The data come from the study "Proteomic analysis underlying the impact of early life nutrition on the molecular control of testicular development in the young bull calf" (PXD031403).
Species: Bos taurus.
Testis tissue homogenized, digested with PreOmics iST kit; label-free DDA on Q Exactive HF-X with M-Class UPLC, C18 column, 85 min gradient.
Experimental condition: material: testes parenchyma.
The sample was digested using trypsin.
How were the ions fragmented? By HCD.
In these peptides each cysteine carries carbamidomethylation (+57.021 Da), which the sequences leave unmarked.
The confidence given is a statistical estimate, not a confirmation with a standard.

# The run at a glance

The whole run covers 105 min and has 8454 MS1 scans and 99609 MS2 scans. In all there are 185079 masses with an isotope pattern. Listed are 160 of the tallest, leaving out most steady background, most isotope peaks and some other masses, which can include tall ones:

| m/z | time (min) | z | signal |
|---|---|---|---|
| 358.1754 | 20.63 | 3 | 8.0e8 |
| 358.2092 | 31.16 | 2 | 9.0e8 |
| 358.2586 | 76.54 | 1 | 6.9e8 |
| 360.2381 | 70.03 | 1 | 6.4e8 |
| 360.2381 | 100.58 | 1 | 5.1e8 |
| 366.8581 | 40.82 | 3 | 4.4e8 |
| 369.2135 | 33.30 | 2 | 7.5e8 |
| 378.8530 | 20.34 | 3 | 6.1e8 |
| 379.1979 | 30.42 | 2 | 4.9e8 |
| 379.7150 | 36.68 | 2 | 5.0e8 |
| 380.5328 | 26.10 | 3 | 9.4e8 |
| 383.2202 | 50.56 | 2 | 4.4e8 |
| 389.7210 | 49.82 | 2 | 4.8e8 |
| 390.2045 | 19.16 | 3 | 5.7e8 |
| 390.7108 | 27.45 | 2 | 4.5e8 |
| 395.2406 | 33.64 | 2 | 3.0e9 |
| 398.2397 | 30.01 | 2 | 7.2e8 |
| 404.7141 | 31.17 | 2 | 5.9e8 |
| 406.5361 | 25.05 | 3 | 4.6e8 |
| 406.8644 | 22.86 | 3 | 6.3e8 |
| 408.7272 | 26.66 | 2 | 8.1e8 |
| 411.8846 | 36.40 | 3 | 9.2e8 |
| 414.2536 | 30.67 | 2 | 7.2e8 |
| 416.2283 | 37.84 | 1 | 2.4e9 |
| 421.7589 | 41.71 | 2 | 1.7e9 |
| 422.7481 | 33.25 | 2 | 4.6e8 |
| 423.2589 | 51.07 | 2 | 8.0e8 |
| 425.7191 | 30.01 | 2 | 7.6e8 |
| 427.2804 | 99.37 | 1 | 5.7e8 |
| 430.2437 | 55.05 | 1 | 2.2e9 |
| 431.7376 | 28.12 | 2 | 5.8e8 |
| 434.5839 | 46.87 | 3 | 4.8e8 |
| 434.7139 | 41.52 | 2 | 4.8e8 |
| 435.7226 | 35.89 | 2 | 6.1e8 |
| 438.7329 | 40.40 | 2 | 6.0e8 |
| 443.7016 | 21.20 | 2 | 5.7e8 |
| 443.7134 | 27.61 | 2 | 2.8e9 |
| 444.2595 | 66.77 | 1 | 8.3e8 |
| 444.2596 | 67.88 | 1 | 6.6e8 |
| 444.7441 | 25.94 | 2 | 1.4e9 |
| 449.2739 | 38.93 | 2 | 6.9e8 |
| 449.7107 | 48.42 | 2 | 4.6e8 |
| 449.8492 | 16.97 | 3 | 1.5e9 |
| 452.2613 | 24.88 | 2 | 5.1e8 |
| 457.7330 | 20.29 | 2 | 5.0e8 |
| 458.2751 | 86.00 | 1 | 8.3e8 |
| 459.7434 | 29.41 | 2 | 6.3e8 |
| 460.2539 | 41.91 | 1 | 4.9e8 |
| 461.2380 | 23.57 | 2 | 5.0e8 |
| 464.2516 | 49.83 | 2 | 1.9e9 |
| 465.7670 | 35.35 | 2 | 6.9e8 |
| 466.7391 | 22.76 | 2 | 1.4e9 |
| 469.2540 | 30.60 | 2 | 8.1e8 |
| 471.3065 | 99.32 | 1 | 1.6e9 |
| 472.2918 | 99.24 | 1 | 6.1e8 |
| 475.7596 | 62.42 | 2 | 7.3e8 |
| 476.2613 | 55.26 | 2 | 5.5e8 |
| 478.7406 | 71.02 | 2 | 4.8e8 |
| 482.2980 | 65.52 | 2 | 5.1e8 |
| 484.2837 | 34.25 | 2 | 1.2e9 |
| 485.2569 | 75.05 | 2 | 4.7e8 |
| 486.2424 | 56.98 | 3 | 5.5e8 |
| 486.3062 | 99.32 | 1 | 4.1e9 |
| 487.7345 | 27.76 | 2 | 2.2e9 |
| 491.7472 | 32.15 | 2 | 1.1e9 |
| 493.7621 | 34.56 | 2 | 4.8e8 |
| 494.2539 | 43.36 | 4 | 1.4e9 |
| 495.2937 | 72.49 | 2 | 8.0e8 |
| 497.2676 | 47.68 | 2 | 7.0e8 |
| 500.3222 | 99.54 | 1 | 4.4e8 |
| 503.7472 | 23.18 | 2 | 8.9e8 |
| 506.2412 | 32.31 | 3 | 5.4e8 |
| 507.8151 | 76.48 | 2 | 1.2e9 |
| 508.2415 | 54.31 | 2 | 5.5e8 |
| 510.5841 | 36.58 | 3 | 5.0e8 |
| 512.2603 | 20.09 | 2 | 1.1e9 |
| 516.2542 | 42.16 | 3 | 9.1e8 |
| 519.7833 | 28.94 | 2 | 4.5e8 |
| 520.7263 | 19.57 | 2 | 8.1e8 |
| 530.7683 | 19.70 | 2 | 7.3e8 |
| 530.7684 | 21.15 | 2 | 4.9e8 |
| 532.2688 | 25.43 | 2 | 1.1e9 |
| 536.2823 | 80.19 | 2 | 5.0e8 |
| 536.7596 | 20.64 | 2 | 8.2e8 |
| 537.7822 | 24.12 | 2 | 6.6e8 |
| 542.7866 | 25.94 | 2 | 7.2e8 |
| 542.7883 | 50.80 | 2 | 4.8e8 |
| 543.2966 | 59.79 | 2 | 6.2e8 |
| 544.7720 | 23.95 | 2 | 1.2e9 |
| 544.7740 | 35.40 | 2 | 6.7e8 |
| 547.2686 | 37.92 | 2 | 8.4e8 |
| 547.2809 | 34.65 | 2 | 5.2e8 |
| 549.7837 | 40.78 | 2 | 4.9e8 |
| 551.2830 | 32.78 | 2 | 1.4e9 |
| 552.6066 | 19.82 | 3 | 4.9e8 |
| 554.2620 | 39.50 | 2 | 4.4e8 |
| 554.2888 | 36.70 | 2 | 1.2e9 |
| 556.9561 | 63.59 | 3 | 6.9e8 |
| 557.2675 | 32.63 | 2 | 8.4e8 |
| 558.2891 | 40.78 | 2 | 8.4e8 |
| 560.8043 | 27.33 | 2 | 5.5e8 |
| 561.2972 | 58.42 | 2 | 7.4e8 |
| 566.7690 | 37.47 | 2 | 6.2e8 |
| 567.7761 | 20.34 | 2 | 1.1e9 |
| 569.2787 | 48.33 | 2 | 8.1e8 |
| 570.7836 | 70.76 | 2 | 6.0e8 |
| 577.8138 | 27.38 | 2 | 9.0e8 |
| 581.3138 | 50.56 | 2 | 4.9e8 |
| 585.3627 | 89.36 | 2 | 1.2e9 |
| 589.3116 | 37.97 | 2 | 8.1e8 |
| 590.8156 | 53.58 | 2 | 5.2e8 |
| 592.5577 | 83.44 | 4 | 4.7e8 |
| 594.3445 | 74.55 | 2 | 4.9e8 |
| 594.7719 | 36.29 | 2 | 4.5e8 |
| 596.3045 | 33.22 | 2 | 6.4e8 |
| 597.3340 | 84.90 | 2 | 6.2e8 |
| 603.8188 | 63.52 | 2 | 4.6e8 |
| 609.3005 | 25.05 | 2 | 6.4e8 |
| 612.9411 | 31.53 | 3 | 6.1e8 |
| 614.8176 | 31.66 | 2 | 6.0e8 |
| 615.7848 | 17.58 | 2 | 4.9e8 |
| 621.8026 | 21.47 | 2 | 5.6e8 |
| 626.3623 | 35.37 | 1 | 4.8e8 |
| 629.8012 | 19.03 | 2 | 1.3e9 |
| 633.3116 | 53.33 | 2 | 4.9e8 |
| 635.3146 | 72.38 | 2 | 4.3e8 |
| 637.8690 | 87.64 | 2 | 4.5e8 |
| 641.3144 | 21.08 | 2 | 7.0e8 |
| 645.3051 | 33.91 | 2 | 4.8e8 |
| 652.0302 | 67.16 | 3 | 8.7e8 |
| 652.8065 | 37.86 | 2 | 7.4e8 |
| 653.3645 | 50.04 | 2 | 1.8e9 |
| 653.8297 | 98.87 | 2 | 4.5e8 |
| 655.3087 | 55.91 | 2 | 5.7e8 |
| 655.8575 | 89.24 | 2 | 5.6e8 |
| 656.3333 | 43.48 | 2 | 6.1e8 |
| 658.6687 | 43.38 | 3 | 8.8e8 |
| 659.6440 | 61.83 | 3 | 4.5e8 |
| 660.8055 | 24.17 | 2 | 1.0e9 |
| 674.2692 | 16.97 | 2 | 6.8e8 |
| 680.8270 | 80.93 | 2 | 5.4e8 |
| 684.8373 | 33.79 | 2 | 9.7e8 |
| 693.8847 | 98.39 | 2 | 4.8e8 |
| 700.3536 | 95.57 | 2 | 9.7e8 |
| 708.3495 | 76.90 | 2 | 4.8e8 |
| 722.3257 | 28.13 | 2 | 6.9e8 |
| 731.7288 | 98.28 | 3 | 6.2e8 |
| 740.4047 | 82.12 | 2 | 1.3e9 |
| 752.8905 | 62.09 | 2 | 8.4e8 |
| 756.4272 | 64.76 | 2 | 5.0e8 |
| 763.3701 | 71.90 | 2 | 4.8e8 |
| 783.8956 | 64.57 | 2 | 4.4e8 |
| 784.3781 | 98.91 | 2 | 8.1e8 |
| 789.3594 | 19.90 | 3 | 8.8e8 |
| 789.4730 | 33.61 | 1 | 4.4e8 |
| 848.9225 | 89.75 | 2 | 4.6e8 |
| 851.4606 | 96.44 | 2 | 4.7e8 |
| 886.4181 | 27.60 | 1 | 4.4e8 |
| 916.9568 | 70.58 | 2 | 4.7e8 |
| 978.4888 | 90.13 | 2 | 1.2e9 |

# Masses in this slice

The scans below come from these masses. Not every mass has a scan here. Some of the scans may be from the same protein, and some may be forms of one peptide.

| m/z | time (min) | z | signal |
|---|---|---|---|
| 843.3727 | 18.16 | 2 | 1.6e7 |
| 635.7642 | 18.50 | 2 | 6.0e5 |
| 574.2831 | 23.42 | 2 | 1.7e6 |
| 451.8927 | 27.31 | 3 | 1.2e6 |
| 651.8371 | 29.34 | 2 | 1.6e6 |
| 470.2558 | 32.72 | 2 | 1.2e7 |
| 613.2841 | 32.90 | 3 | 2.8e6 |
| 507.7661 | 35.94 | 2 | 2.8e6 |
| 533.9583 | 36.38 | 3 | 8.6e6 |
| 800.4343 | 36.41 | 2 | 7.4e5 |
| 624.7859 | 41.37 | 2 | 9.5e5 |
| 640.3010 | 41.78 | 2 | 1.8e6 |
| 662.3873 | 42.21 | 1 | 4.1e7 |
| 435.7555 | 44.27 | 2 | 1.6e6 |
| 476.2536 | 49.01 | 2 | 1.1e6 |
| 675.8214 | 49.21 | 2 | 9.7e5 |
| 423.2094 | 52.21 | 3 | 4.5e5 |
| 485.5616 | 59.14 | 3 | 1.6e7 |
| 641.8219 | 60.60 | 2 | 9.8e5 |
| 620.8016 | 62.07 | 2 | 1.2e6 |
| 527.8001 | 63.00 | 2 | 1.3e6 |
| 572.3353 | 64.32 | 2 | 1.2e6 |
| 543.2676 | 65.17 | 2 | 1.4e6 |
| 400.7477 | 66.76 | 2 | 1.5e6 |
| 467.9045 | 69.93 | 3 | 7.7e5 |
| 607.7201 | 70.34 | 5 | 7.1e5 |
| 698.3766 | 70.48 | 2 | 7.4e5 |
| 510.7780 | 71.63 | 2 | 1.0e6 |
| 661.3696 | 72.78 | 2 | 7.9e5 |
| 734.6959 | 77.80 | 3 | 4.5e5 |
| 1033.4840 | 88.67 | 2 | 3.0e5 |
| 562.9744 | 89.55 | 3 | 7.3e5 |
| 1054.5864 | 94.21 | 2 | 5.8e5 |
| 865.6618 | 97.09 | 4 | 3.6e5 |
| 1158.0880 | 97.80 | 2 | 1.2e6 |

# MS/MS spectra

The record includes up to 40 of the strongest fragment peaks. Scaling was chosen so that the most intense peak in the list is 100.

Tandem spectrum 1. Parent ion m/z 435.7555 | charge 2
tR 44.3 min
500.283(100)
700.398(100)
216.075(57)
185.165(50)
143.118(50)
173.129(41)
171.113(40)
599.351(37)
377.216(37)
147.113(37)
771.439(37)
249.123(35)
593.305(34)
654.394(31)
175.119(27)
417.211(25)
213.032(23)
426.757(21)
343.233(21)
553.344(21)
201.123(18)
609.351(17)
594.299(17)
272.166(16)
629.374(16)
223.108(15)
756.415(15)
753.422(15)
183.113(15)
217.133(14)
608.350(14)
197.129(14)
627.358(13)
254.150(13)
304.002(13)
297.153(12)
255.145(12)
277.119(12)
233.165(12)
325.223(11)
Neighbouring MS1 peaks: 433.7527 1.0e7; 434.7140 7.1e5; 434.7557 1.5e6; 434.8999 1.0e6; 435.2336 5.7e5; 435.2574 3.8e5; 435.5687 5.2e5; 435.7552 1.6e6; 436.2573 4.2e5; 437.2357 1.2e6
Fragment ions: 147.113 is y(1) +K | 500.283 is y(6) | 700.398 is y(8) +LS | 771.439 is y(9) +A | 171.113 is b(2) +VA | 201.123 is y(2)-NH3 | 753.422 is y(9)-H2O | 377.216 is y(9)-H2O 2+ | 143.118 is a(2)
ID: VALSPGGAAK (moderate)

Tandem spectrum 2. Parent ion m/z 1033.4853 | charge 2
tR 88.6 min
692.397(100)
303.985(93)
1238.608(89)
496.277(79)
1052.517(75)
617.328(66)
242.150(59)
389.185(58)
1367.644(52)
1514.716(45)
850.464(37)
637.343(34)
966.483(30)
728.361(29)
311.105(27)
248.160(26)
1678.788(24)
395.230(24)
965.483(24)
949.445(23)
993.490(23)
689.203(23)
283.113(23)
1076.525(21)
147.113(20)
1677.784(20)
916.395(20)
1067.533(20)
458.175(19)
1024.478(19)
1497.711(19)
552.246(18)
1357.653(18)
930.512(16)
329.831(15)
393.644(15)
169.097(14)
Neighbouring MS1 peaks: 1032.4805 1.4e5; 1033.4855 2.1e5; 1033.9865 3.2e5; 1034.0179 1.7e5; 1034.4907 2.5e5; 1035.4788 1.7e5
Fragment ions: 147.113 is y(1) +K | 248.160 is y(2) +T | 395.230 is y(3) +F | 496.277 is y(4) +T | 692.397 is y(6) +PV | 850.464 is y(8) +GT | 965.483 is y(9) +D | 1052.517 is y(10) +S | 1238.608 is y(11) +W | 1367.644 is y(12) +E | 1514.716 is y(13) +F | 1677.784 is y(14) +Y | 242.150 is b(2) +IQ | 389.185 is b(3) +M[+15.9949] | 552.246 is b(4) +Y | 1024.478 is parent-H2O 2+ | 283.113 is int(M[+15.9949]Y-CO) | 311.105 is int(M[+15.9949]Y) | 458.175 is int(M[+15.9949]YF) | 1678.788 is y(14) isotope
ID: IQM[+15.9949]YFEWSDGTPVTFTK (very high)

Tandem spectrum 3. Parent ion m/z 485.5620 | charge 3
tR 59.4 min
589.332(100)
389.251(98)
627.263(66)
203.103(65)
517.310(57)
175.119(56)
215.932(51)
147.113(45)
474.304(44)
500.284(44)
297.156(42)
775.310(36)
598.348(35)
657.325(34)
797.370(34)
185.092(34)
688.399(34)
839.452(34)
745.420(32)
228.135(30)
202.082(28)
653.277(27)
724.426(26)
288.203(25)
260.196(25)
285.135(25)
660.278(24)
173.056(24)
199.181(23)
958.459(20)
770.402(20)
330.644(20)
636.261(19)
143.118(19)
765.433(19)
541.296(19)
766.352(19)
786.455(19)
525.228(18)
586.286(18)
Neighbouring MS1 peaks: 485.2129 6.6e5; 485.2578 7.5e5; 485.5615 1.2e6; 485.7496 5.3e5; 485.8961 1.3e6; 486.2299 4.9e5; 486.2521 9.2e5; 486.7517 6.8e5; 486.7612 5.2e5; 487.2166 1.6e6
Fragment ions: 175.119 is y(1) +R | 288.203 is y(2) +L | 389.251 is y(3) +T | 517.310 is y(4) +Q | 958.459 is y(7) +YDY | 660.278 is b(5) | 330.644 is b(5) 2+ | 775.310 is b(6) +D | 500.284 is y(4)-NH3 | 185.092 is a(2)
ID: DPFHYDYQTLR (very high)
Another precursor seems to contribute: QHQMQLVDSIVR/3 at m/z 485.26, with 474.304 is y(4) | 525.228 is b(4) | 589.332 is y(5) | 688.399 is y(6)

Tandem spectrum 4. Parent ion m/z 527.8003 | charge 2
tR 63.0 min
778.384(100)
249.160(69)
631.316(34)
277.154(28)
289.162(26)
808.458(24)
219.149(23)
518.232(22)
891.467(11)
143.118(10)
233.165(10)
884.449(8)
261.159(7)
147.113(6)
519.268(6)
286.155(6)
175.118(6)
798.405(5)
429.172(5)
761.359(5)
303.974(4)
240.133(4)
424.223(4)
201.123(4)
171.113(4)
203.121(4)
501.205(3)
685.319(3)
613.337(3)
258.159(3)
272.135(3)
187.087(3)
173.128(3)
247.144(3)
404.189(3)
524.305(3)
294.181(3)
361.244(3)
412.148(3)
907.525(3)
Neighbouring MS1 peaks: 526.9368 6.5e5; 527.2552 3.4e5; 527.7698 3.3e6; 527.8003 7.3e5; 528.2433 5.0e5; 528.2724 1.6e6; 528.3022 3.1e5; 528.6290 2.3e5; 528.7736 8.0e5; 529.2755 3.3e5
Fragment ions: 147.113 is y(1) +K | 361.244 is y(3) +TL | 524.305 is y(4) +Y | 808.458 is y(7) +GNI | 907.525 is y(8) +V | 247.144 is b(2) +FV | 286.155 is b(3)-H2O | 778.384 is b(7)-NH3 | 891.467 is b(8)-NH3 | 219.149 is a(2)
ID: FVGNIYTLK (very high)
Another precursor seems to contribute: YLFLNDNR/2 at m/z 527.77, with 175.118 is y(1) | 277.154 is b(2) | 289.162 is y(2) | 404.189 is y(3) | 424.223 is b(3) | 518.232 is y(4) | 631.316 is y(5)

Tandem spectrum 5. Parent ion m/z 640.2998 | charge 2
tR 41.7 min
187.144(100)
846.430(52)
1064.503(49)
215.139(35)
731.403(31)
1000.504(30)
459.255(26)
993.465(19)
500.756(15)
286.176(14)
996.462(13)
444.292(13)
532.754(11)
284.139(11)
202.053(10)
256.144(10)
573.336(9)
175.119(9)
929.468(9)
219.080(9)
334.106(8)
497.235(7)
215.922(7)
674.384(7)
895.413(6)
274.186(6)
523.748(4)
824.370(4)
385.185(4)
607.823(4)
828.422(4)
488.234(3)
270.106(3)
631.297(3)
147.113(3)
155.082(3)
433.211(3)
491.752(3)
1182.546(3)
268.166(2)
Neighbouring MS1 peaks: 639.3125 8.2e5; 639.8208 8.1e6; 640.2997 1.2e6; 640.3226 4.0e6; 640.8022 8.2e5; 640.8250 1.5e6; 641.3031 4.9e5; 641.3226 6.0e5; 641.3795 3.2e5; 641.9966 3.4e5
Fragment ions: 147.113 is y(1) +K | 459.255 is y(5) | 824.370 is y(8) +SYD | 895.413 is y(9) +A | 996.462 is y(10) +T | 1182.546 is y(11) +W | 284.139 is b(2) +PW | 385.185 is b(3) +T | 256.144 is a(2) | 631.297 is parent-H2O 2+
ID: PWTASYDPGSAK (high)

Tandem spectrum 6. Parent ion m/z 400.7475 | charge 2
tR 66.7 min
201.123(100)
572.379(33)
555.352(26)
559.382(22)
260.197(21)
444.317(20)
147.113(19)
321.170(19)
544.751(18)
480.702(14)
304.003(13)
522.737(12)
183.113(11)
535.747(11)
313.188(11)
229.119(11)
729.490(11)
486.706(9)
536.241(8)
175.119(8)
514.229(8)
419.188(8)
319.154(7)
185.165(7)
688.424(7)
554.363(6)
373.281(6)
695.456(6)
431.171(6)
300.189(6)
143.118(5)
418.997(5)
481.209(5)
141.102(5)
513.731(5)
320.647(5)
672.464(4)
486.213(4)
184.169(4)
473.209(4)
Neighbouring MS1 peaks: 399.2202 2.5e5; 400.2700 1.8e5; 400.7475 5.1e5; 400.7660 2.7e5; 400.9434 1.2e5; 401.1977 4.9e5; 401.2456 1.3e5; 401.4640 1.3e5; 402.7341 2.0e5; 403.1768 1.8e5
Fragment ions: 147.113 is y(1) +K | 260.197 is y(2) +L | 373.281 is y(3) +L | 444.317 is y(4) +A | 572.379 is y(5) +Q | 229.119 is b(2) +DL | 555.352 is y(5)-NH3 | 201.123 is a(2) | 313.188 is int(LQA)
ID: DLQALLK (high)

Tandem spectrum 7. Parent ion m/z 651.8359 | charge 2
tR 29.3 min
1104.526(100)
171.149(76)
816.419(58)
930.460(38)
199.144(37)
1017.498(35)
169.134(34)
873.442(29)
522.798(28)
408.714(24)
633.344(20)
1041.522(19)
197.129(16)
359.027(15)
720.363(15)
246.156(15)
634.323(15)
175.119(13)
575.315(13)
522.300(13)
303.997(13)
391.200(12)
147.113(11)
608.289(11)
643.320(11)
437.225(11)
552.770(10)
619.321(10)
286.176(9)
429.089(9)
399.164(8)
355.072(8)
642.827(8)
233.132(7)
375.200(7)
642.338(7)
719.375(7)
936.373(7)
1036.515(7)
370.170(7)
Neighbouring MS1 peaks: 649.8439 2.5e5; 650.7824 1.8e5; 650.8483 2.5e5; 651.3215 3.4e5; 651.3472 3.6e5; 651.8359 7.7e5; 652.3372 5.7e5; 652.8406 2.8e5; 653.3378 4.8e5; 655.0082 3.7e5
Fragment ions: 175.119 is y(1) +R | 246.156 is y(2) +A | 375.200 is y(3) +E | 575.315 is y(5) +SL | 719.375 is y(7) +GS | 816.419 is y(8) +P | 408.714 is y(8) 2+ | 873.442 is y(9) +G | 437.225 is y(9) 2+ | 930.460 is y(10) +G | 1017.498 is y(11) +S | 1104.526 is y(12) +S | 552.770 is y(12) 2+ | 199.144 is b(2) +VV | 286.176 is b(3) +S | 171.149 is a(2) | 642.827 is parent-H2O 2+ | 643.320 is parent-NH3 2+
ID: VVSSGGPGSSLEAR (very high)

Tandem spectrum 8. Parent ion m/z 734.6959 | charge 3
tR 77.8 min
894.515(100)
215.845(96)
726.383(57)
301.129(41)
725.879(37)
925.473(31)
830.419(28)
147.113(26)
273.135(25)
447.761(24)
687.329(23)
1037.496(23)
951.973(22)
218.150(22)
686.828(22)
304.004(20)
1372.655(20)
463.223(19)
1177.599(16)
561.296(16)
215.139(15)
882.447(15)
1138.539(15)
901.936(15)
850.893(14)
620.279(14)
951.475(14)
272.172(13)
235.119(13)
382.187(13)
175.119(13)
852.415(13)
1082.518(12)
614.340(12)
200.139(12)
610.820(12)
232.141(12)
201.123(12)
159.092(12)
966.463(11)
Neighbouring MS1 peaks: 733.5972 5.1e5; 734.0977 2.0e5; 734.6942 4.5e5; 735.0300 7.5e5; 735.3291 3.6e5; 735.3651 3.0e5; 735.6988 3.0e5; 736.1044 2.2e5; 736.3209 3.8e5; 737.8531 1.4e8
Fragment ions: 147.113 is y(1) +K | 218.150 is y(2) +A | 1037.496 is y(8) | 1138.539 is y(9) +T | 1372.655 is y(11) +PH | 686.828 is y(11) 2+ | 901.936 is y(15) 2+ | 951.475 is y(16) 2+ +V | 301.129 is b(2) +HY | 620.279 is b(5) +VYG | 830.419 is b(7) +PI | 200.139 is y(2)-H2O | 201.123 is y(2)-NH3 | 382.187 is b(3)-H2O | 273.135 is a(2) | 159.092 is imm. W | 687.329 is y(11) 2+ isotope | 951.973 is y(16) 2+ isotope
ID: HYVYGPIPHTFEEEWVAK (high)

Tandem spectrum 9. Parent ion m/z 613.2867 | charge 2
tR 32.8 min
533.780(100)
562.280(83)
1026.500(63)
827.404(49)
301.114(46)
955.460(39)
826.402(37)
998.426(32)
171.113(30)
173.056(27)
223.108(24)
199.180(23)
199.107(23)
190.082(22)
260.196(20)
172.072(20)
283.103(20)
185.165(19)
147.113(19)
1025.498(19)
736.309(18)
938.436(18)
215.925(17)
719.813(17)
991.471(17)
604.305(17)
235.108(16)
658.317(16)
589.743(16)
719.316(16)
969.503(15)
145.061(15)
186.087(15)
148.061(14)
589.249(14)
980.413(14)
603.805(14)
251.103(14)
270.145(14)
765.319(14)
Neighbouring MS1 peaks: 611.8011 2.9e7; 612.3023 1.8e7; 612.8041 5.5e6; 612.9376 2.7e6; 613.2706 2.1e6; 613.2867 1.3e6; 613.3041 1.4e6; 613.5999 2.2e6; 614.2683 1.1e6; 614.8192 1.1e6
Fragment ions: 736.309 is y(6) | 991.471 is y(9) +AAL | 235.108 is b(2) +AY
ID: AYAALTDEESR (low)

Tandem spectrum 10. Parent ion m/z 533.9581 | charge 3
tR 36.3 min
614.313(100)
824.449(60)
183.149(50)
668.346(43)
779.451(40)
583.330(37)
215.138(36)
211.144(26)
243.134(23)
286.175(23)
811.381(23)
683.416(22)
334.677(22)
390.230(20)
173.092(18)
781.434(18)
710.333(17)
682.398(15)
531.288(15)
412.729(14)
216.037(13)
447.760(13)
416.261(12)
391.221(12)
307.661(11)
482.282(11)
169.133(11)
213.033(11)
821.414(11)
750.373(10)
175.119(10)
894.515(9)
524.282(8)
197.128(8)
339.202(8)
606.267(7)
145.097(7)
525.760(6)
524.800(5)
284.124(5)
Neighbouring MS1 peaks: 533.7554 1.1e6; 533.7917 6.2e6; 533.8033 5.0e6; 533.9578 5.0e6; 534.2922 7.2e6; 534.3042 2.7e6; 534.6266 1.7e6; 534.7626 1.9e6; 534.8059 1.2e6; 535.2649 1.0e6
Fragment ions: 175.119 is y(1) +R | 482.282 is y(4) +GHI | 583.330 is y(5) +T | 682.398 is y(6) +V | 779.451 is y(7) +P | 390.230 is y(7) 2+ | 211.144 is b(2) +PI | 339.202 is b(3) +Q | 524.282 is b(5) +QG | 750.373 is b(7) +PE | 821.414 is b(8) +A | 183.149 is a(2) | 284.124 is int(GPE)
ID: PIQQGPEAPVTGHIR (very high)

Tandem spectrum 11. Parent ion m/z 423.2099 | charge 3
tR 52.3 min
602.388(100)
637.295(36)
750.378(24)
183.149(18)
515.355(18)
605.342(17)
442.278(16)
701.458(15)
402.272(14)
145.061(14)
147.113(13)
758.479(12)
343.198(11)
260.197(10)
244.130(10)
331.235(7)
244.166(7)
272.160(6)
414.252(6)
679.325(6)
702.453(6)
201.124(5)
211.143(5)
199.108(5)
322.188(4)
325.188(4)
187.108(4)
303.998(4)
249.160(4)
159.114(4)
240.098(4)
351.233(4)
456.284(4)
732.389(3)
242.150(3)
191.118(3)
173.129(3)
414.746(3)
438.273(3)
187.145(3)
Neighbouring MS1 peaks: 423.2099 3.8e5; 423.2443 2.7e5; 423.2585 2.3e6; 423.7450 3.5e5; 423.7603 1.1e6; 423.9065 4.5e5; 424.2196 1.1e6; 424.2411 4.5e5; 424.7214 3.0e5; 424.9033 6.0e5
Fragment ions: 147.113 is y(1) +K | 679.325 is y(5) | 240.098 is b(2)-H2O
ID: EQAFLTYHMK (low)
Another precursor seems to contribute: SGVSLAALK/2 at m/z 423.26, with 145.061 is b(2) | 244.130 is b(3) | 260.197 is y(2) | 331.235 is y(3) | 402.272 is y(4) | 515.355 is y(5) | 602.388 is y(6) | 701.458 is y(7) | 758.479 is y(8)

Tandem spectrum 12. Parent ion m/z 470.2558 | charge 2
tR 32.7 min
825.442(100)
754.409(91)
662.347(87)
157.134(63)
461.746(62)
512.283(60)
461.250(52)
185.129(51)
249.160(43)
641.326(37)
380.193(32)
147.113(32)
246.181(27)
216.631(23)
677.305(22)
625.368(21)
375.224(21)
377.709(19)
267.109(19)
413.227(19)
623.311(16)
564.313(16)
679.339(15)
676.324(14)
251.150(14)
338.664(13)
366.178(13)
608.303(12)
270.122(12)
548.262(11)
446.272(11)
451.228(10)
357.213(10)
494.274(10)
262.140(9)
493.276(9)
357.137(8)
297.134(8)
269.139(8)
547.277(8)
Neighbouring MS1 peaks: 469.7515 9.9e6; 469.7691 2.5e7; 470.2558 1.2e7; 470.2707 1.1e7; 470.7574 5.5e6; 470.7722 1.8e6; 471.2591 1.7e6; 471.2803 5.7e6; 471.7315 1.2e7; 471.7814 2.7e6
Fragment ions: 147.113 is y(1) +K | 246.181 is y(2) +V | 375.224 is y(3) +E | 512.283 is y(4) +H | 625.368 is y(5) +L | 357.213 is y(3)-H2O | 494.274 is y(4)-H2O | 297.134 is b(2)-H2O | 547.277 is b(4)-H2O | 548.262 is b(4)-NH3 | 676.324 is b(5)-H2O | 677.305 is b(5)-NH3 | 338.664 is b(5)-H2O 2+ | 461.250 is parent-H2O 2+ | 461.746 is parent-NH3 2+ | 366.178 is int(HEV) | 380.193 is int(LHE)
ID: QWLHEVK (very high)
Another precursor seems to contribute: IAIEHLDK/2 at m/z 469.77, with 185.129 is b(2) | 262.140 is y(2) | 564.313 is b(5) | 641.326 is y(5) | 754.409 is y(6) | 825.442 is y(7)

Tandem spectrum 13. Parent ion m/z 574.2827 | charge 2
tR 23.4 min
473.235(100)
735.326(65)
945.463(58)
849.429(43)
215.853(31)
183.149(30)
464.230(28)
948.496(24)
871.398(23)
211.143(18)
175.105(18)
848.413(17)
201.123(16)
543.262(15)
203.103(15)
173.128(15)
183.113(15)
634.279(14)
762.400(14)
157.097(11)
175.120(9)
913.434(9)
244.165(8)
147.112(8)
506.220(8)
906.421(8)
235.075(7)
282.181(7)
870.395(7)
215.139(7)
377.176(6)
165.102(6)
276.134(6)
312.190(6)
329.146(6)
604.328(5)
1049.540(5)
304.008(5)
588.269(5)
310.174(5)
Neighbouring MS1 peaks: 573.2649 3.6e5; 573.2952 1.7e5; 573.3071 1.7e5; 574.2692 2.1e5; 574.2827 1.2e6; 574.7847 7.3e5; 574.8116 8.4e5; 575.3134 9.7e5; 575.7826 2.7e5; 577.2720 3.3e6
Fragment ions: 175.120 is y(1) +R | 377.176 is y(3) +SD | 506.220 is y(4) +E | 634.279 is y(5) +Q | 735.326 is y(6) +T | 848.413 is y(7) +L | 945.463 is y(8) +P | 473.235 is y(8) 2+ | 203.103 is b(2) +TT | 464.230 is y(8)-H2O 2+ | 175.105 is a(2) | 183.149 is int(PL-CO) | 211.143 is int(PL) | 215.139 is int(LT) | 312.190 is int(TPL)
ID: TTPLTQESDR (very high)

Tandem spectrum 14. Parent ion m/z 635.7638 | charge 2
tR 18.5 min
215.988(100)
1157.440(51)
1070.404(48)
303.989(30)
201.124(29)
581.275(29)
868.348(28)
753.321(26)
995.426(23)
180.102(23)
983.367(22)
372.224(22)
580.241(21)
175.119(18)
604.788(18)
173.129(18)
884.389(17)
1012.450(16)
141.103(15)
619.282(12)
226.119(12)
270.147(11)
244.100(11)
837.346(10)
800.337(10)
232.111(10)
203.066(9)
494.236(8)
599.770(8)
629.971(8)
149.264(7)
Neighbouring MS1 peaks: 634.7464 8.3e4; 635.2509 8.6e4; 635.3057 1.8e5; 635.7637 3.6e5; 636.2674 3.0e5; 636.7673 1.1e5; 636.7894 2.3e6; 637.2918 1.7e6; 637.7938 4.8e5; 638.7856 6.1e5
Fragment ions: 175.119 is y(1) +R | 494.236 is y(4) +STM | 581.275 is y(5) +S | 753.321 is y(7) +GD | 868.348 is y(8) +D | 983.367 is y(9) +D | 1070.404 is y(10) +S | 1157.440 is y(11) +S | 201.124 is b(2) +IS | 270.147 is b(3)-H2O | 173.129 is a(2) | 203.066 is int(SD)
ID: ISSDDGDSSTMR (very high)

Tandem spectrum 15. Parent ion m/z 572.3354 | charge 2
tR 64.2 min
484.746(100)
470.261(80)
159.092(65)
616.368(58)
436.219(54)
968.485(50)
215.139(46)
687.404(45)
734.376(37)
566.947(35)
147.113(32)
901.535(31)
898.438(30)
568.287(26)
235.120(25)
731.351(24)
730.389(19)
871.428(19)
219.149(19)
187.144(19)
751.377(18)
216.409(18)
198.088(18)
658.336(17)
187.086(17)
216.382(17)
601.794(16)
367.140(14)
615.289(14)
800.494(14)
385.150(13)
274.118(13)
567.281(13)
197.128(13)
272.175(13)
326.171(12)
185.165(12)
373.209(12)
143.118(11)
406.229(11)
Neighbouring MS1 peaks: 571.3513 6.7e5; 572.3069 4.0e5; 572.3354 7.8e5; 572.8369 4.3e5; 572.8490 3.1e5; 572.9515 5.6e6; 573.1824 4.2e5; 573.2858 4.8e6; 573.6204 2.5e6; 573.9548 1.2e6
Fragment ions: 147.113 is y(1) +K | 406.229 is y(4) +TGT | 616.368 is y(6) +PI | 687.404 is y(7) +A | 800.494 is y(8) +L | 901.535 is y(9) +T | 326.171 is b(3)-H2O | 215.139 is a(2)
ID: ELTLAPITGTK (very high)
Another precursor seems to contribute: QSWLAYPHYTPPEK/3 at m/z 572.95, with 373.209 is y(3) | 470.261 is y(4) | 734.376 is y(6) | 871.428 is y(7) | 968.485 is y(8)

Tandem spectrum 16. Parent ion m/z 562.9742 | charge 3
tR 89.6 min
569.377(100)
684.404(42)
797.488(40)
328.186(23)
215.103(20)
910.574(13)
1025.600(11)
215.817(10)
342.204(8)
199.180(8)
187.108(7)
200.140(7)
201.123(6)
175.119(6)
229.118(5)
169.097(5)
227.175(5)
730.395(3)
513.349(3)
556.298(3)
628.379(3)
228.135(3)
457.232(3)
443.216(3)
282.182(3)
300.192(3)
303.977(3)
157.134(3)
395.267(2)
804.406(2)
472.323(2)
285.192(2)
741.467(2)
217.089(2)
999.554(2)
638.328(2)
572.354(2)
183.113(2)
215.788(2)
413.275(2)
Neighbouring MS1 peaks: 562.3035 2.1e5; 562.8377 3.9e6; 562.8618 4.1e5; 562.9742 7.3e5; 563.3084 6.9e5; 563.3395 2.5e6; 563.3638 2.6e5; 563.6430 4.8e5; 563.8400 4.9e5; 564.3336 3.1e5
Fragment ions: 513.349 is y(4) | 628.379 is y(5) +D | 741.467 is y(6) +L | 999.554 is y(8) +EE | 638.328 is y(10) 2+ +FE | 730.395 is y(12) 2+ +AL | 228.135 is b(2) +NL | 200.140 is a(2)
ID: NLALFEEELDIRPK (high)
Another precursor seems to contribute: VDILDPALLR/2 at m/z 562.84, with 175.119 is y(1) | 215.103 is b(2) | 328.186 is b(3) | 472.323 is y(4) | 556.298 is b(5) | 569.377 is y(5) | 684.404 is y(6) | 797.488 is y(7) | 910.574 is y(8) | 1025.600 is y(9)

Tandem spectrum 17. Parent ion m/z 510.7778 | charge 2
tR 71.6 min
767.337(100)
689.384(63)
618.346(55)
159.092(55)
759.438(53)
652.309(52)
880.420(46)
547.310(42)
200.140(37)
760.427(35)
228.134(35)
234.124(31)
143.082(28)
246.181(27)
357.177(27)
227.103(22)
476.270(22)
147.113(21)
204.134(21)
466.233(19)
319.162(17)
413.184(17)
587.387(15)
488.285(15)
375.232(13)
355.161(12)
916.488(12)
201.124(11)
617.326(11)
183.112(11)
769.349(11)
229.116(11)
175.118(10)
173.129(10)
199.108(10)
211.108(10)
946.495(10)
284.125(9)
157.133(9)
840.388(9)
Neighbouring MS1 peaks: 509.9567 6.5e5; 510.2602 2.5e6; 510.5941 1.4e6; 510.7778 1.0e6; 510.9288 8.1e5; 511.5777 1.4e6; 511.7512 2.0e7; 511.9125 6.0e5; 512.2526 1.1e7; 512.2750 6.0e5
Fragment ions: 175.118 is y(1) +R | 375.232 is y(3) +SI | 587.387 is y(5) +LV | 759.438 is y(7) +GD | 234.124 is a(2)
ID: NFGDLVSIR (high)
Another precursor seems to contribute: AAIDWFDGK/2 at m/z 511.75, with 143.082 is b(2) | 147.113 is y(1) | 204.134 is y(2) | 319.162 is y(3) | 466.233 is y(4) | 652.309 is y(5) | 767.337 is y(6) | 880.420 is y(7)

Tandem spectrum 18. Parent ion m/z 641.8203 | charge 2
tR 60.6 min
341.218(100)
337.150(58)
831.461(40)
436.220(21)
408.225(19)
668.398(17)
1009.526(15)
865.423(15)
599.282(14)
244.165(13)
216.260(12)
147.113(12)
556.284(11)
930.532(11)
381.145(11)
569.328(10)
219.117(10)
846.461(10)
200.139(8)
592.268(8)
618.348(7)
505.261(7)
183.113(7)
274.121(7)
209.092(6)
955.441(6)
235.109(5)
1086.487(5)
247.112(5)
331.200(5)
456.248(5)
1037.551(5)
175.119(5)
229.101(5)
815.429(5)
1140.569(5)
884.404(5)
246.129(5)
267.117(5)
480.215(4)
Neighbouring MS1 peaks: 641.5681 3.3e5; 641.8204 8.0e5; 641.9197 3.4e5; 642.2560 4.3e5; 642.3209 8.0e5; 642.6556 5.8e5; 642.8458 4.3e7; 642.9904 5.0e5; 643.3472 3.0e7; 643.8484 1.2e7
Fragment ions: 147.113 is y(1) +K | 331.200 is y(3) +PS | 505.261 is y(5) +SS | 618.348 is y(6) +I | 846.461 is y(8) +DI | 1009.526 is y(9) +Y | 1140.569 is y(10) +M | 274.121 is b(3) +AAM | 865.423 is b(8) | 246.129 is a(3)
ID: AAMYDIISSPSK (very high)

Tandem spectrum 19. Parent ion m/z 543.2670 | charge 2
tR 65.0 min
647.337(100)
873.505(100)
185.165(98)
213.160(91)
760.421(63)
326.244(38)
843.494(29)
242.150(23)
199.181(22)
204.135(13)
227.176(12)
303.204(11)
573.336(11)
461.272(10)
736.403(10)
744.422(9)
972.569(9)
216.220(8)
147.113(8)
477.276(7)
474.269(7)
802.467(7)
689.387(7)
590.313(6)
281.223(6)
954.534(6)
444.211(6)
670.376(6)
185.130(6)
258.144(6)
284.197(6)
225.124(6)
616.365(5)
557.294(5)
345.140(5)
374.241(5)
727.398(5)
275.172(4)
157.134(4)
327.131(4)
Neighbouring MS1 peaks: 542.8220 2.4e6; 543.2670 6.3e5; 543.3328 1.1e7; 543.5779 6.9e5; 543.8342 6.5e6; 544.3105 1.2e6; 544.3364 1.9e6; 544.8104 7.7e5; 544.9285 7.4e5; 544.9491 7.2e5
Fragment ions: 474.269 is y(4) | 573.336 is y(5) +V | 736.403 is y(6) +Y
ID: DSFYVALDR (high)
Another precursor seems to contribute: LVLLGESAVGK/2 at m/z 543.33, with 147.113 is y(1) | 204.135 is y(2) | 213.160 is b(2) | 303.204 is y(3) | 326.244 is b(3) | 374.241 is y(4) | 461.272 is y(5) | 590.313 is y(6) | 647.337 is y(7) | 760.421 is y(8) | 873.505 is y(9) | 972.569 is y(10)

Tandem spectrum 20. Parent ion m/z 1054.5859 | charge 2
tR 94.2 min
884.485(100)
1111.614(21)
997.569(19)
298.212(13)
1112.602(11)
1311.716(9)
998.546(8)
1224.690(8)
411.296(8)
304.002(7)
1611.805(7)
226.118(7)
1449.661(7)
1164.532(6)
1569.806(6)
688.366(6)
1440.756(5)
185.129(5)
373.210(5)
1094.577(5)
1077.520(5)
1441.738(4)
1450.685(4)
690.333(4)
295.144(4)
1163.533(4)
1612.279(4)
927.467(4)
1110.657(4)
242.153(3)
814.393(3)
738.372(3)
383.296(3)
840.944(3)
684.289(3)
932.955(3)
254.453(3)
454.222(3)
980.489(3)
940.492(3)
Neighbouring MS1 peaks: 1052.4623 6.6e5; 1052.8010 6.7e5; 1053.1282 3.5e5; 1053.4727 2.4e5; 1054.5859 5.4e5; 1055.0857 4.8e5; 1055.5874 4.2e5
Fragment ions: 688.366 is y(6) | 997.569 is y(9) +IPV | 1110.657 is y(10) +L | 1311.716 is y(12) +SN | 1440.756 is y(13) +E | 1569.806 is y(14) +E | 185.129 is b(2) +AI | 298.212 is b(3) +L | 411.296 is b(4) +L | 884.485 is b(8) | 1111.614 is b(10) +NL | 1224.690 is b(11) +I | 980.489 is b(9)-H2O | 1094.577 is b(10)-NH3
ID: AILLQEESNLIPVDQLGQK (very high)

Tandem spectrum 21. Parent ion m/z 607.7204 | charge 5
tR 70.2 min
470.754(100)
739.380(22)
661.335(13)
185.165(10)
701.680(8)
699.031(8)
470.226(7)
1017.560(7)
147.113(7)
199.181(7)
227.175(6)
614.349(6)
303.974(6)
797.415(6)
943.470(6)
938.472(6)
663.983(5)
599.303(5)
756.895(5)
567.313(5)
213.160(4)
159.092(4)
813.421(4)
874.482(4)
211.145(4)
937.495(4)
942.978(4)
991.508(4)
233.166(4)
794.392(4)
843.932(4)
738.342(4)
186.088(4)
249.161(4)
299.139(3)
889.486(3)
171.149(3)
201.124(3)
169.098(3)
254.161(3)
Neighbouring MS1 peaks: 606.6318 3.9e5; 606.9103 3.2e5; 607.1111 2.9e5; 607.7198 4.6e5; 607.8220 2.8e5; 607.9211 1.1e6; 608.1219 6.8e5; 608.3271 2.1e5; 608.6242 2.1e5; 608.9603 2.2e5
Fragment ions: 147.113 is y(1) +K | 470.754 is y(7) 2+ | 211.145 is b(2) +IP | 699.031 is b(20) 3+ | 169.098 is int(PA) | 185.165 is int(VI-CO) | 199.181 is int(IL-CO) | 213.160 is int(VI) | 227.175 is int(IL) | 254.161 is int(PR) | 470.226 is int(PTGVD) | 794.392 is int(PRPEQW) | 159.092 is imm. W
ID: IPAQSVILLHACAHNPTGVDPRPEQWK (low)

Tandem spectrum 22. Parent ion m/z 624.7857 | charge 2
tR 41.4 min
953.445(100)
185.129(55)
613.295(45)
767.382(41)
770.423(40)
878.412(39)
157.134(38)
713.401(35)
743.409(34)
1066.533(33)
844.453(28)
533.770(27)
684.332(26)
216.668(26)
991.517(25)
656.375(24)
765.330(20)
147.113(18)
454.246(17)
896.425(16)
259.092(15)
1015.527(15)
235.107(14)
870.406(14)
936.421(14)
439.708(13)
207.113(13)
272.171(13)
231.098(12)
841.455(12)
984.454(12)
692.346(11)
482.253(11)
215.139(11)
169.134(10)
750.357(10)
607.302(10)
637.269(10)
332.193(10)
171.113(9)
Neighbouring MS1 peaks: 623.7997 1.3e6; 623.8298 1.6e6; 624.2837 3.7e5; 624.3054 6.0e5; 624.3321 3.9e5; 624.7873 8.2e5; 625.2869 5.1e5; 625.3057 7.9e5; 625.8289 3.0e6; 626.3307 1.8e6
Fragment ions: 272.171 is y(2) +PR | 613.295 is y(5) +PDE | 684.332 is y(6) +A | 870.406 is y(7) +W | 984.454 is y(8) +N
ID: YTNWAPDEPR (high)
Another precursor seems to contribute: EEFTSGGPLGQK/2 at m/z 625.31, with 147.113 is y(1) | 259.092 is b(2) | 332.193 is y(3) | 656.375 is y(7) | 743.409 is y(8) | 844.453 is y(9) | 991.517 is y(10)

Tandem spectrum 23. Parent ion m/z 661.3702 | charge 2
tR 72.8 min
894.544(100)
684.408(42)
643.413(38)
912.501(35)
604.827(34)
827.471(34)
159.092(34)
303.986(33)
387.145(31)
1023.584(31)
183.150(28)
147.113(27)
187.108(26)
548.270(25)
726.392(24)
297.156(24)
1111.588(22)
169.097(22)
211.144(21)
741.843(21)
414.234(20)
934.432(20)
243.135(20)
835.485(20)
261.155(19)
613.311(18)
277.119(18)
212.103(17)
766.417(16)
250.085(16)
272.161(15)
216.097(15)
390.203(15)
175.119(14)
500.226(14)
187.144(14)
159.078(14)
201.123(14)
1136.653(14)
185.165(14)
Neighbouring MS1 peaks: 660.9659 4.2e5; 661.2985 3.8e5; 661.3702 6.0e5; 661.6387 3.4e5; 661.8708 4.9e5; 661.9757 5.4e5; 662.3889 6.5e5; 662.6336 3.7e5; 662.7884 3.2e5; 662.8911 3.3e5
Fragment ions: 250.085 is y(2) +AC | 387.145 is y(3) +H | 500.226 is y(4) +L | 613.311 is y(5) +L | 726.392 is y(6) +I | 912.501 is y(8) +SV | 1111.588 is y(10) +AQ | 604.827 is y(11) 2+ +P | 211.144 is b(2) +IP | 183.150 is a(2) | 297.156 is int(PAQ)
ID: IPAQSVILLHAC (very high)

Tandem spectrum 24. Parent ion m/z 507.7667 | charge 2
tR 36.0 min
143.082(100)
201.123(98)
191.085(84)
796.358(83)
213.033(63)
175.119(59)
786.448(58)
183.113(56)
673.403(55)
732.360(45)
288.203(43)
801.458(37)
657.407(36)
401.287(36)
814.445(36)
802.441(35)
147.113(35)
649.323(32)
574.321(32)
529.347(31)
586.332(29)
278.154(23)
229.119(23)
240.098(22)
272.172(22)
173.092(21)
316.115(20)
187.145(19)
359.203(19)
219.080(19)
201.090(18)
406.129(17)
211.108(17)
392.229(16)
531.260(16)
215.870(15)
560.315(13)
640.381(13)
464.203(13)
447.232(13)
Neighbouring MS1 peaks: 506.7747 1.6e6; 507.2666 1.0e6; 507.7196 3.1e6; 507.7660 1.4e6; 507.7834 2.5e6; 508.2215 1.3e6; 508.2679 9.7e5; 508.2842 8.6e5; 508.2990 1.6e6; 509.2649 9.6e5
Fragment ions: 175.119 is y(1) +R | 272.172 is y(2) +P | 359.203 is y(3) +S | 586.332 is y(5) +NI | 814.445 is y(7) +DL | 201.090 is b(2) +AE | 316.115 is b(3) +D | 173.092 is a(2)
ID: AEDLNISPR (very high)

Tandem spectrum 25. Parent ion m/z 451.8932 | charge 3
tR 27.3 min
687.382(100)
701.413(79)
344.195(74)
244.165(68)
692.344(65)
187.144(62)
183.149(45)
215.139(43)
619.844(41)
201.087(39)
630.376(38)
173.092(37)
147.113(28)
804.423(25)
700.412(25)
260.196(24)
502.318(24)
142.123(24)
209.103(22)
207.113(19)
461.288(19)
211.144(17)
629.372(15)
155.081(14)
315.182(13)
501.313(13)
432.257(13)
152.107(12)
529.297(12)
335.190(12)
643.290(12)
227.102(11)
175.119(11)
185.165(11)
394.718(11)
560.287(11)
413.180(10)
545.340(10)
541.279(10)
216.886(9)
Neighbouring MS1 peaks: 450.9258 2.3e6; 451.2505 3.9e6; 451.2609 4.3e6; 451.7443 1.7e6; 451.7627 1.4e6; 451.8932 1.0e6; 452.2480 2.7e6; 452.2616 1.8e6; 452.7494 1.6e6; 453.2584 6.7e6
Fragment ions: 147.113 is y(1) +K | 560.287 is y(10) 2+ | 207.113 is a(2)
ID: AYAALTDEESRK (low)

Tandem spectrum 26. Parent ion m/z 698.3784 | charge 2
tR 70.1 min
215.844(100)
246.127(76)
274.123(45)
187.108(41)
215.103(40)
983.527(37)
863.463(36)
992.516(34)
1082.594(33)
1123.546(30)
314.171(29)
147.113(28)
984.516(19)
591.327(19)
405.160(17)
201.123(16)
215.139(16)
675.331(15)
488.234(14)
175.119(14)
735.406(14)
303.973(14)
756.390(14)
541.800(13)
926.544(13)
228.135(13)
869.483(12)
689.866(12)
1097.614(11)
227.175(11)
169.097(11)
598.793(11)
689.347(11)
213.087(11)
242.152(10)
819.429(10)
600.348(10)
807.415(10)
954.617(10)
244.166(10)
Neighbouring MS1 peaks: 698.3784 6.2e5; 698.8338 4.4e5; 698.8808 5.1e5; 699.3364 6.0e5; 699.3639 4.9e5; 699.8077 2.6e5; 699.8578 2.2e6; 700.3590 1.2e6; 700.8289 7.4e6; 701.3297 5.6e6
Fragment ions: 147.113 is y(1) +K | 756.390 is y(6) | 869.483 is y(7) +L | 983.527 is y(8) +N | 1082.594 is y(9) +V | 541.800 is y(9) 2+ | 591.327 is y(10) 2+ +V | 215.103 is b(2) +DV | 314.171 is b(3) +V | 187.108 is a(2) | 689.866 is parent-NH3 2+
ID: DVVVNLTHELEK (very high)
Another precursor seems to contribute: CLMEGAGDVAFVK/2 at m/z 698.83, with 274.123 is b(2) | 405.160 is b(3) | 735.406 is y(7) | 863.463 is y(9) | 1123.546 is y(11)

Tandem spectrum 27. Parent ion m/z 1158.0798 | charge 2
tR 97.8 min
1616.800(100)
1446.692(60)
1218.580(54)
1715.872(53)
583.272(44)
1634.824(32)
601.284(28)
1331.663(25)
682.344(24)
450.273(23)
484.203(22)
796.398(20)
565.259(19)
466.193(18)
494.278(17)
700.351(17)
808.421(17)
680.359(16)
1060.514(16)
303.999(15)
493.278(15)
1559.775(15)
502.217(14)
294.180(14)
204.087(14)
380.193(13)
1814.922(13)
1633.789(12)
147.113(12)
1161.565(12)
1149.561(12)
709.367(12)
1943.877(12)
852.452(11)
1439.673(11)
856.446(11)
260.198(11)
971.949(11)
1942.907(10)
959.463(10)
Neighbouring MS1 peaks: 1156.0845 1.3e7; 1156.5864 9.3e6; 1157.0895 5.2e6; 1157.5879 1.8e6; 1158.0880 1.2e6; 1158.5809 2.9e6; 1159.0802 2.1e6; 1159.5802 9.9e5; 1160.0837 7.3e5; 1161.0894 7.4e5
Fragment ions: 147.113 is y(1) +K | 260.198 is y(2) +L | 808.421 is y(13) 2+ | 856.446 is b(7) | 1439.673 is b(12) | 1942.907 is b(16) | 971.949 is b(16) 2+ | 1149.561 is parent-NH3 2+
ID: AVWDLDRPLEEDCTLELLK (high)
Another precursor seems to contribute: EDVGTVVGIDLGTTYSCVGVFK/2 at m/z 1158.58, with 294.180 is y(2) | 450.273 is y(4) | 502.217 is b(5) | 601.284 is b(6) | 700.351 is b(7) | 959.463 is y(8) | 1060.514 is y(9) | 1161.565 is y(10) | 1218.580 is y(11) | 1331.663 is y(12) | 1446.692 is y(13) | 1559.775 is y(14) | 1616.800 is y(15) | 1715.872 is y(16)

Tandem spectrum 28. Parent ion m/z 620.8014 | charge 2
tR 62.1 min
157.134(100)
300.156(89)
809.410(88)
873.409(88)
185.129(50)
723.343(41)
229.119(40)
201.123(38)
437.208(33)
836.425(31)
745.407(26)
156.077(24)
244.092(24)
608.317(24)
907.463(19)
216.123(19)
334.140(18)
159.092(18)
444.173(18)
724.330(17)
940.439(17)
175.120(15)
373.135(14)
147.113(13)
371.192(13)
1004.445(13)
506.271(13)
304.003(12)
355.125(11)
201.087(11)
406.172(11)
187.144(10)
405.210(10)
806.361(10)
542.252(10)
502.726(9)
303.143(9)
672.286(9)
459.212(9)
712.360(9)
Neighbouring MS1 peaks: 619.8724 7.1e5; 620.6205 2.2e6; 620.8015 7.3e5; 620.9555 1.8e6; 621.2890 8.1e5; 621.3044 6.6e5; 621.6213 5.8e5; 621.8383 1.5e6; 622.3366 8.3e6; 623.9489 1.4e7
Fragment ions: 175.120 is y(1) +R | 608.317 is y(5) | 723.343 is y(6) +D | 836.425 is y(7) +I | 907.463 is y(8) +A | 334.140 is b(3) +GEF
ID: GEFAIDGYNVR (very high)

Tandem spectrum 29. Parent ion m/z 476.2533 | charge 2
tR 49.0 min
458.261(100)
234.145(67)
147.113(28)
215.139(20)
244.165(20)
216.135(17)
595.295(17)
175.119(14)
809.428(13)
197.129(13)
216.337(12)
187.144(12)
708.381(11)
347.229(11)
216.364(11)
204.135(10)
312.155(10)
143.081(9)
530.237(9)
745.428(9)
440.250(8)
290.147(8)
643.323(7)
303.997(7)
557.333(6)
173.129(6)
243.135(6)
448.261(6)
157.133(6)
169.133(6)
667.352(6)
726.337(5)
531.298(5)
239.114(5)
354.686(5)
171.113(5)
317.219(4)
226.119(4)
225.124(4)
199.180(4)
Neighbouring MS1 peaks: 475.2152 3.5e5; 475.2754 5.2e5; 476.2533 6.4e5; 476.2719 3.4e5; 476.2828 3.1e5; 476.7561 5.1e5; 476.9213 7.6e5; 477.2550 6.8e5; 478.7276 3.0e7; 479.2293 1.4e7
Fragment ions: 147.113 is y(1) +K | 204.135 is y(2) +G | 317.219 is y(3) +L | 448.261 is y(4) +M | 595.295 is y(5) +M[+15.9949] | 708.381 is y(6) +L | 809.428 is y(7) +T | 143.081 is b(2) +AA | 531.298 is y(5)-CH4SO | 745.428 is y(7)-CH4SO | 226.119 is b(3)-H2O | 440.250 is b(5)-CH4SO | 216.135 is a(3)
ID: AATLM[+15.9949]MLGK (high); alternatively AATLMM[+15.9949]LGK (very low)

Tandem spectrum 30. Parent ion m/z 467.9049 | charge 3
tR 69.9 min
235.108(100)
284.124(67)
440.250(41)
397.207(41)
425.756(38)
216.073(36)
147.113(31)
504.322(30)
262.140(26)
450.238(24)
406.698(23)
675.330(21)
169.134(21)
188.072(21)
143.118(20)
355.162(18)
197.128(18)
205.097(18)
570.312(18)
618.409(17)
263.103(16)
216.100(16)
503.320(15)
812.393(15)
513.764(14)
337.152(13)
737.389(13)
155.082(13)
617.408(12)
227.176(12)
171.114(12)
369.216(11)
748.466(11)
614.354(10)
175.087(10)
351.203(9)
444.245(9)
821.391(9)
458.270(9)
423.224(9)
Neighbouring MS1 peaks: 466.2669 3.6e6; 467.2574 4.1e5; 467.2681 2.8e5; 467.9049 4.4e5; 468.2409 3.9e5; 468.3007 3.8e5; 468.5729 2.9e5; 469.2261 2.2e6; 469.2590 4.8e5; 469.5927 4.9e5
Fragment ions: 147.113 is y(1) +K | 262.140 is y(2) +D | 675.330 is y(6) | 812.393 is y(7) +H | 406.698 is y(7) 2+ | 513.764 is y(9) 2+ +TL | 570.312 is y(10) 2+ +L | 263.103 is b(2) +DF | 235.108 is a(2)
ID: DFLTLHGLQDDK (very high)

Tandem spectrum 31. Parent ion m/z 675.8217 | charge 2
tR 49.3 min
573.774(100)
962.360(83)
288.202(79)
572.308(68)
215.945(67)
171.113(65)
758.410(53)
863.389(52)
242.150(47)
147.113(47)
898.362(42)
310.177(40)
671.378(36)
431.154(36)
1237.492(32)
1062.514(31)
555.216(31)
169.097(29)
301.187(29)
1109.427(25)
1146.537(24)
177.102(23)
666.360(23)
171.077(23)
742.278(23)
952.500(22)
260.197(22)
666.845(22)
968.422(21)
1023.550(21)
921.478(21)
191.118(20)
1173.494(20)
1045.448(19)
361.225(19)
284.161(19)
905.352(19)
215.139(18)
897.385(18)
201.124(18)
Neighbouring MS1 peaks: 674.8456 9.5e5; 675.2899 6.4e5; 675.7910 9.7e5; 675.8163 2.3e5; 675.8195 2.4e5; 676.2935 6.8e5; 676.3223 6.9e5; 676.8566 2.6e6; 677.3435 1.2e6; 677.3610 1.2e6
Fragment ions: 147.113 is y(1) +K | 897.385 is y(7) | 968.422 is y(8) +A | 169.097 is b(2) +AP | 242.150 is a(3)
ID: APTLASLENCM[+15.9949]K (high)

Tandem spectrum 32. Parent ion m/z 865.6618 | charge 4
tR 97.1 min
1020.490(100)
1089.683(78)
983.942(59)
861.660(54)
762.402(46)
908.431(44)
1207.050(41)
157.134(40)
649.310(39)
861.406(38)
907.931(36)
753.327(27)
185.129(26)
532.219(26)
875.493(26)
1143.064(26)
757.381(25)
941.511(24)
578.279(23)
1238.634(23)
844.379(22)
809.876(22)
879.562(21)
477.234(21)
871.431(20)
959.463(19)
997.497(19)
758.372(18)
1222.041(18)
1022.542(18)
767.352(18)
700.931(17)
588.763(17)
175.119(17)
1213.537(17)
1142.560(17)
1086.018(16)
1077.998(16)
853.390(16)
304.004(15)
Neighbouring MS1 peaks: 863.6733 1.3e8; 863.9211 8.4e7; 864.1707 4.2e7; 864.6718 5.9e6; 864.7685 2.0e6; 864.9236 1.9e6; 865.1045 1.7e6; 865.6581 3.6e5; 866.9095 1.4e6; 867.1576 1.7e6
Fragment ions: 175.119 is y(1) +R | 757.381 is y(6) | 907.931 is y(15) 2+ | 1086.018 is y(18) 2+ +DQI | 1142.560 is y(19) 2+ +I | 532.219 is b(9) 2+ | 588.763 is b(10) 2+ +I | 861.406 is parent-NH3 4+ | 861.660 is parent-NH3 4+ isotope | 908.431 is y(15) 2+ isotope | 1143.064 is y(19) 2+ isotope
ID: EGSSHNWQHIIDQIGMFCYTGLKPEQVER (low)

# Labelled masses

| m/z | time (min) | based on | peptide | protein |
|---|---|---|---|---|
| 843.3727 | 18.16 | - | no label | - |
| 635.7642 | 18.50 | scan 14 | ISSDDGDSSTMR | NIPBL |
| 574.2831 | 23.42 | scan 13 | TTPLTQESDR | XPO7 |
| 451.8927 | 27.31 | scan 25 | AYAALTDEESRK (uncertain) | SEC63, if the peptide is right |
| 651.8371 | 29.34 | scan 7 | VVSSGGPGSSLEAR | WIZ |
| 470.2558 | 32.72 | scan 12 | QWLHEVK | GOT2 |
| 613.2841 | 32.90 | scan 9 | AYAALTDEESR (uncertain) | SEC63, if the peptide is right |
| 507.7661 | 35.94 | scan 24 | AEDLNISPR | ADO |
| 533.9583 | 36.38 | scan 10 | PIQQGPEAPVTGHIR | COPB1 |
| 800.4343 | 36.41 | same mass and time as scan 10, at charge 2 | PIQQGPEAPVTGHIR | COPB1 |
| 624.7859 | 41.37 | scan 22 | YTNWAPDEPR | MRC1 |
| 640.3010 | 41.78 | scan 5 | PWTASYDPGSAK | CA3 |
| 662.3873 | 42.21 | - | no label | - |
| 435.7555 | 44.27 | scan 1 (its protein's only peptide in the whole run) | VALSPGGAAK (uncertain) | TBX2, if the peptide is right (rests on one peptide) |
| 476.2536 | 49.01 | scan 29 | AATLM[+15.9949]MLGK (site uncertain) | DNAJC7 |
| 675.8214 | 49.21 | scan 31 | APTLASLENCM[+15.9949]K | SEC63 |
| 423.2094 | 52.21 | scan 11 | EQAFLTYHMK (uncertain) | MRC1, if the peptide is right |
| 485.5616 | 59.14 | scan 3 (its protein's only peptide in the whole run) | DPFHYDYQTLR | FXYD6 (rests on one peptide) |
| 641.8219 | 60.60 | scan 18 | AAMYDIISSPSK | NIPBL |
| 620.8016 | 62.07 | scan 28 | GEFAIDGYNVR | SKAP2 |
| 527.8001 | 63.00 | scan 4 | FVGNIYTLK | WIZ |
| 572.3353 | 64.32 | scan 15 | ELTLAPITGTK | WIZ |
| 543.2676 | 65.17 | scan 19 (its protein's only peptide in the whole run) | DSFYVALDR | RABIF (rests on one peptide) |
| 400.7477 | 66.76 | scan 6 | DLQALLK | PLCD1 |
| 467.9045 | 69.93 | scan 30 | DFLTLHGLQDDK | PLCD1 |
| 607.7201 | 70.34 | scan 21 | IPAQSVILLHACAHNPTGVDPRPEQWK (uncertain) | GOT2, if the peptide is right |
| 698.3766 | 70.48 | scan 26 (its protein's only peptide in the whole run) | DVVVNLTHELEK | TFIP11 (rests on one peptide) |
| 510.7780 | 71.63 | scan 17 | NFGDLVSIR | MRC1 |
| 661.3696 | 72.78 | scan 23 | IPAQSVILLHAC | GOT2 |
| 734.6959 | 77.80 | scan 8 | HYVYGPIPHTFEEEWVAK | COX4I1 |
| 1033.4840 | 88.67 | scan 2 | IQM[+15.9949]YFEWSDGTPVTFTK | MRC1 |
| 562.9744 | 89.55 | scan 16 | NLALFEEELDIRPK | SLC12A4 |
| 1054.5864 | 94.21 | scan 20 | AILLQEESNLIPVDQLGQK | USP40 |
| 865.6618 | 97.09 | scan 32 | EGSSHNWQHIIDQIGMFCYTGLKPEQVER (uncertain) | GOT2, if the peptide is right |
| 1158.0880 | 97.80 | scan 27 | AVWDLDRPLEEDCTLELLK | TARS1 |

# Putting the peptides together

- Scans 2, 17 and 22: 3 peptides of Mannose receptor C-type 1 (MRC1, A0ABI0P281). These scans cover residues 431-447, 831-839 and 1175-1184 of its 1455 residues. Scan 11 may belong here too.
- Scans 4, 7 and 15: 3 peptides of WIZ zinc finger (WIZ, F1MLJ0). These scans cover residues 1359-1372, 1579-1589 and 1835-1843 of its 1897 residues.
- Scans 6 and 30: 2 peptides of 1-phosphatidylinositol 4,5-bisphosphate phosphodiesterase delta-1 (PLCD1, P10895). These scans cover residues 6-24 of its 756 residues.
- Scans 12 and 23: 2 peptides of Aspartate aminotransferase, mitochondrial (GOT2, P12344). These scans cover residues 201-212 and 339-345 of its 430 residues. Scans 21 and 32 may belong here too.
- Scans 14 and 18: 2 peptides of Nipped-B protein (NIPBL, E1BKC4). These scans cover residues 254-265 and 342-353 of its 2804 residues.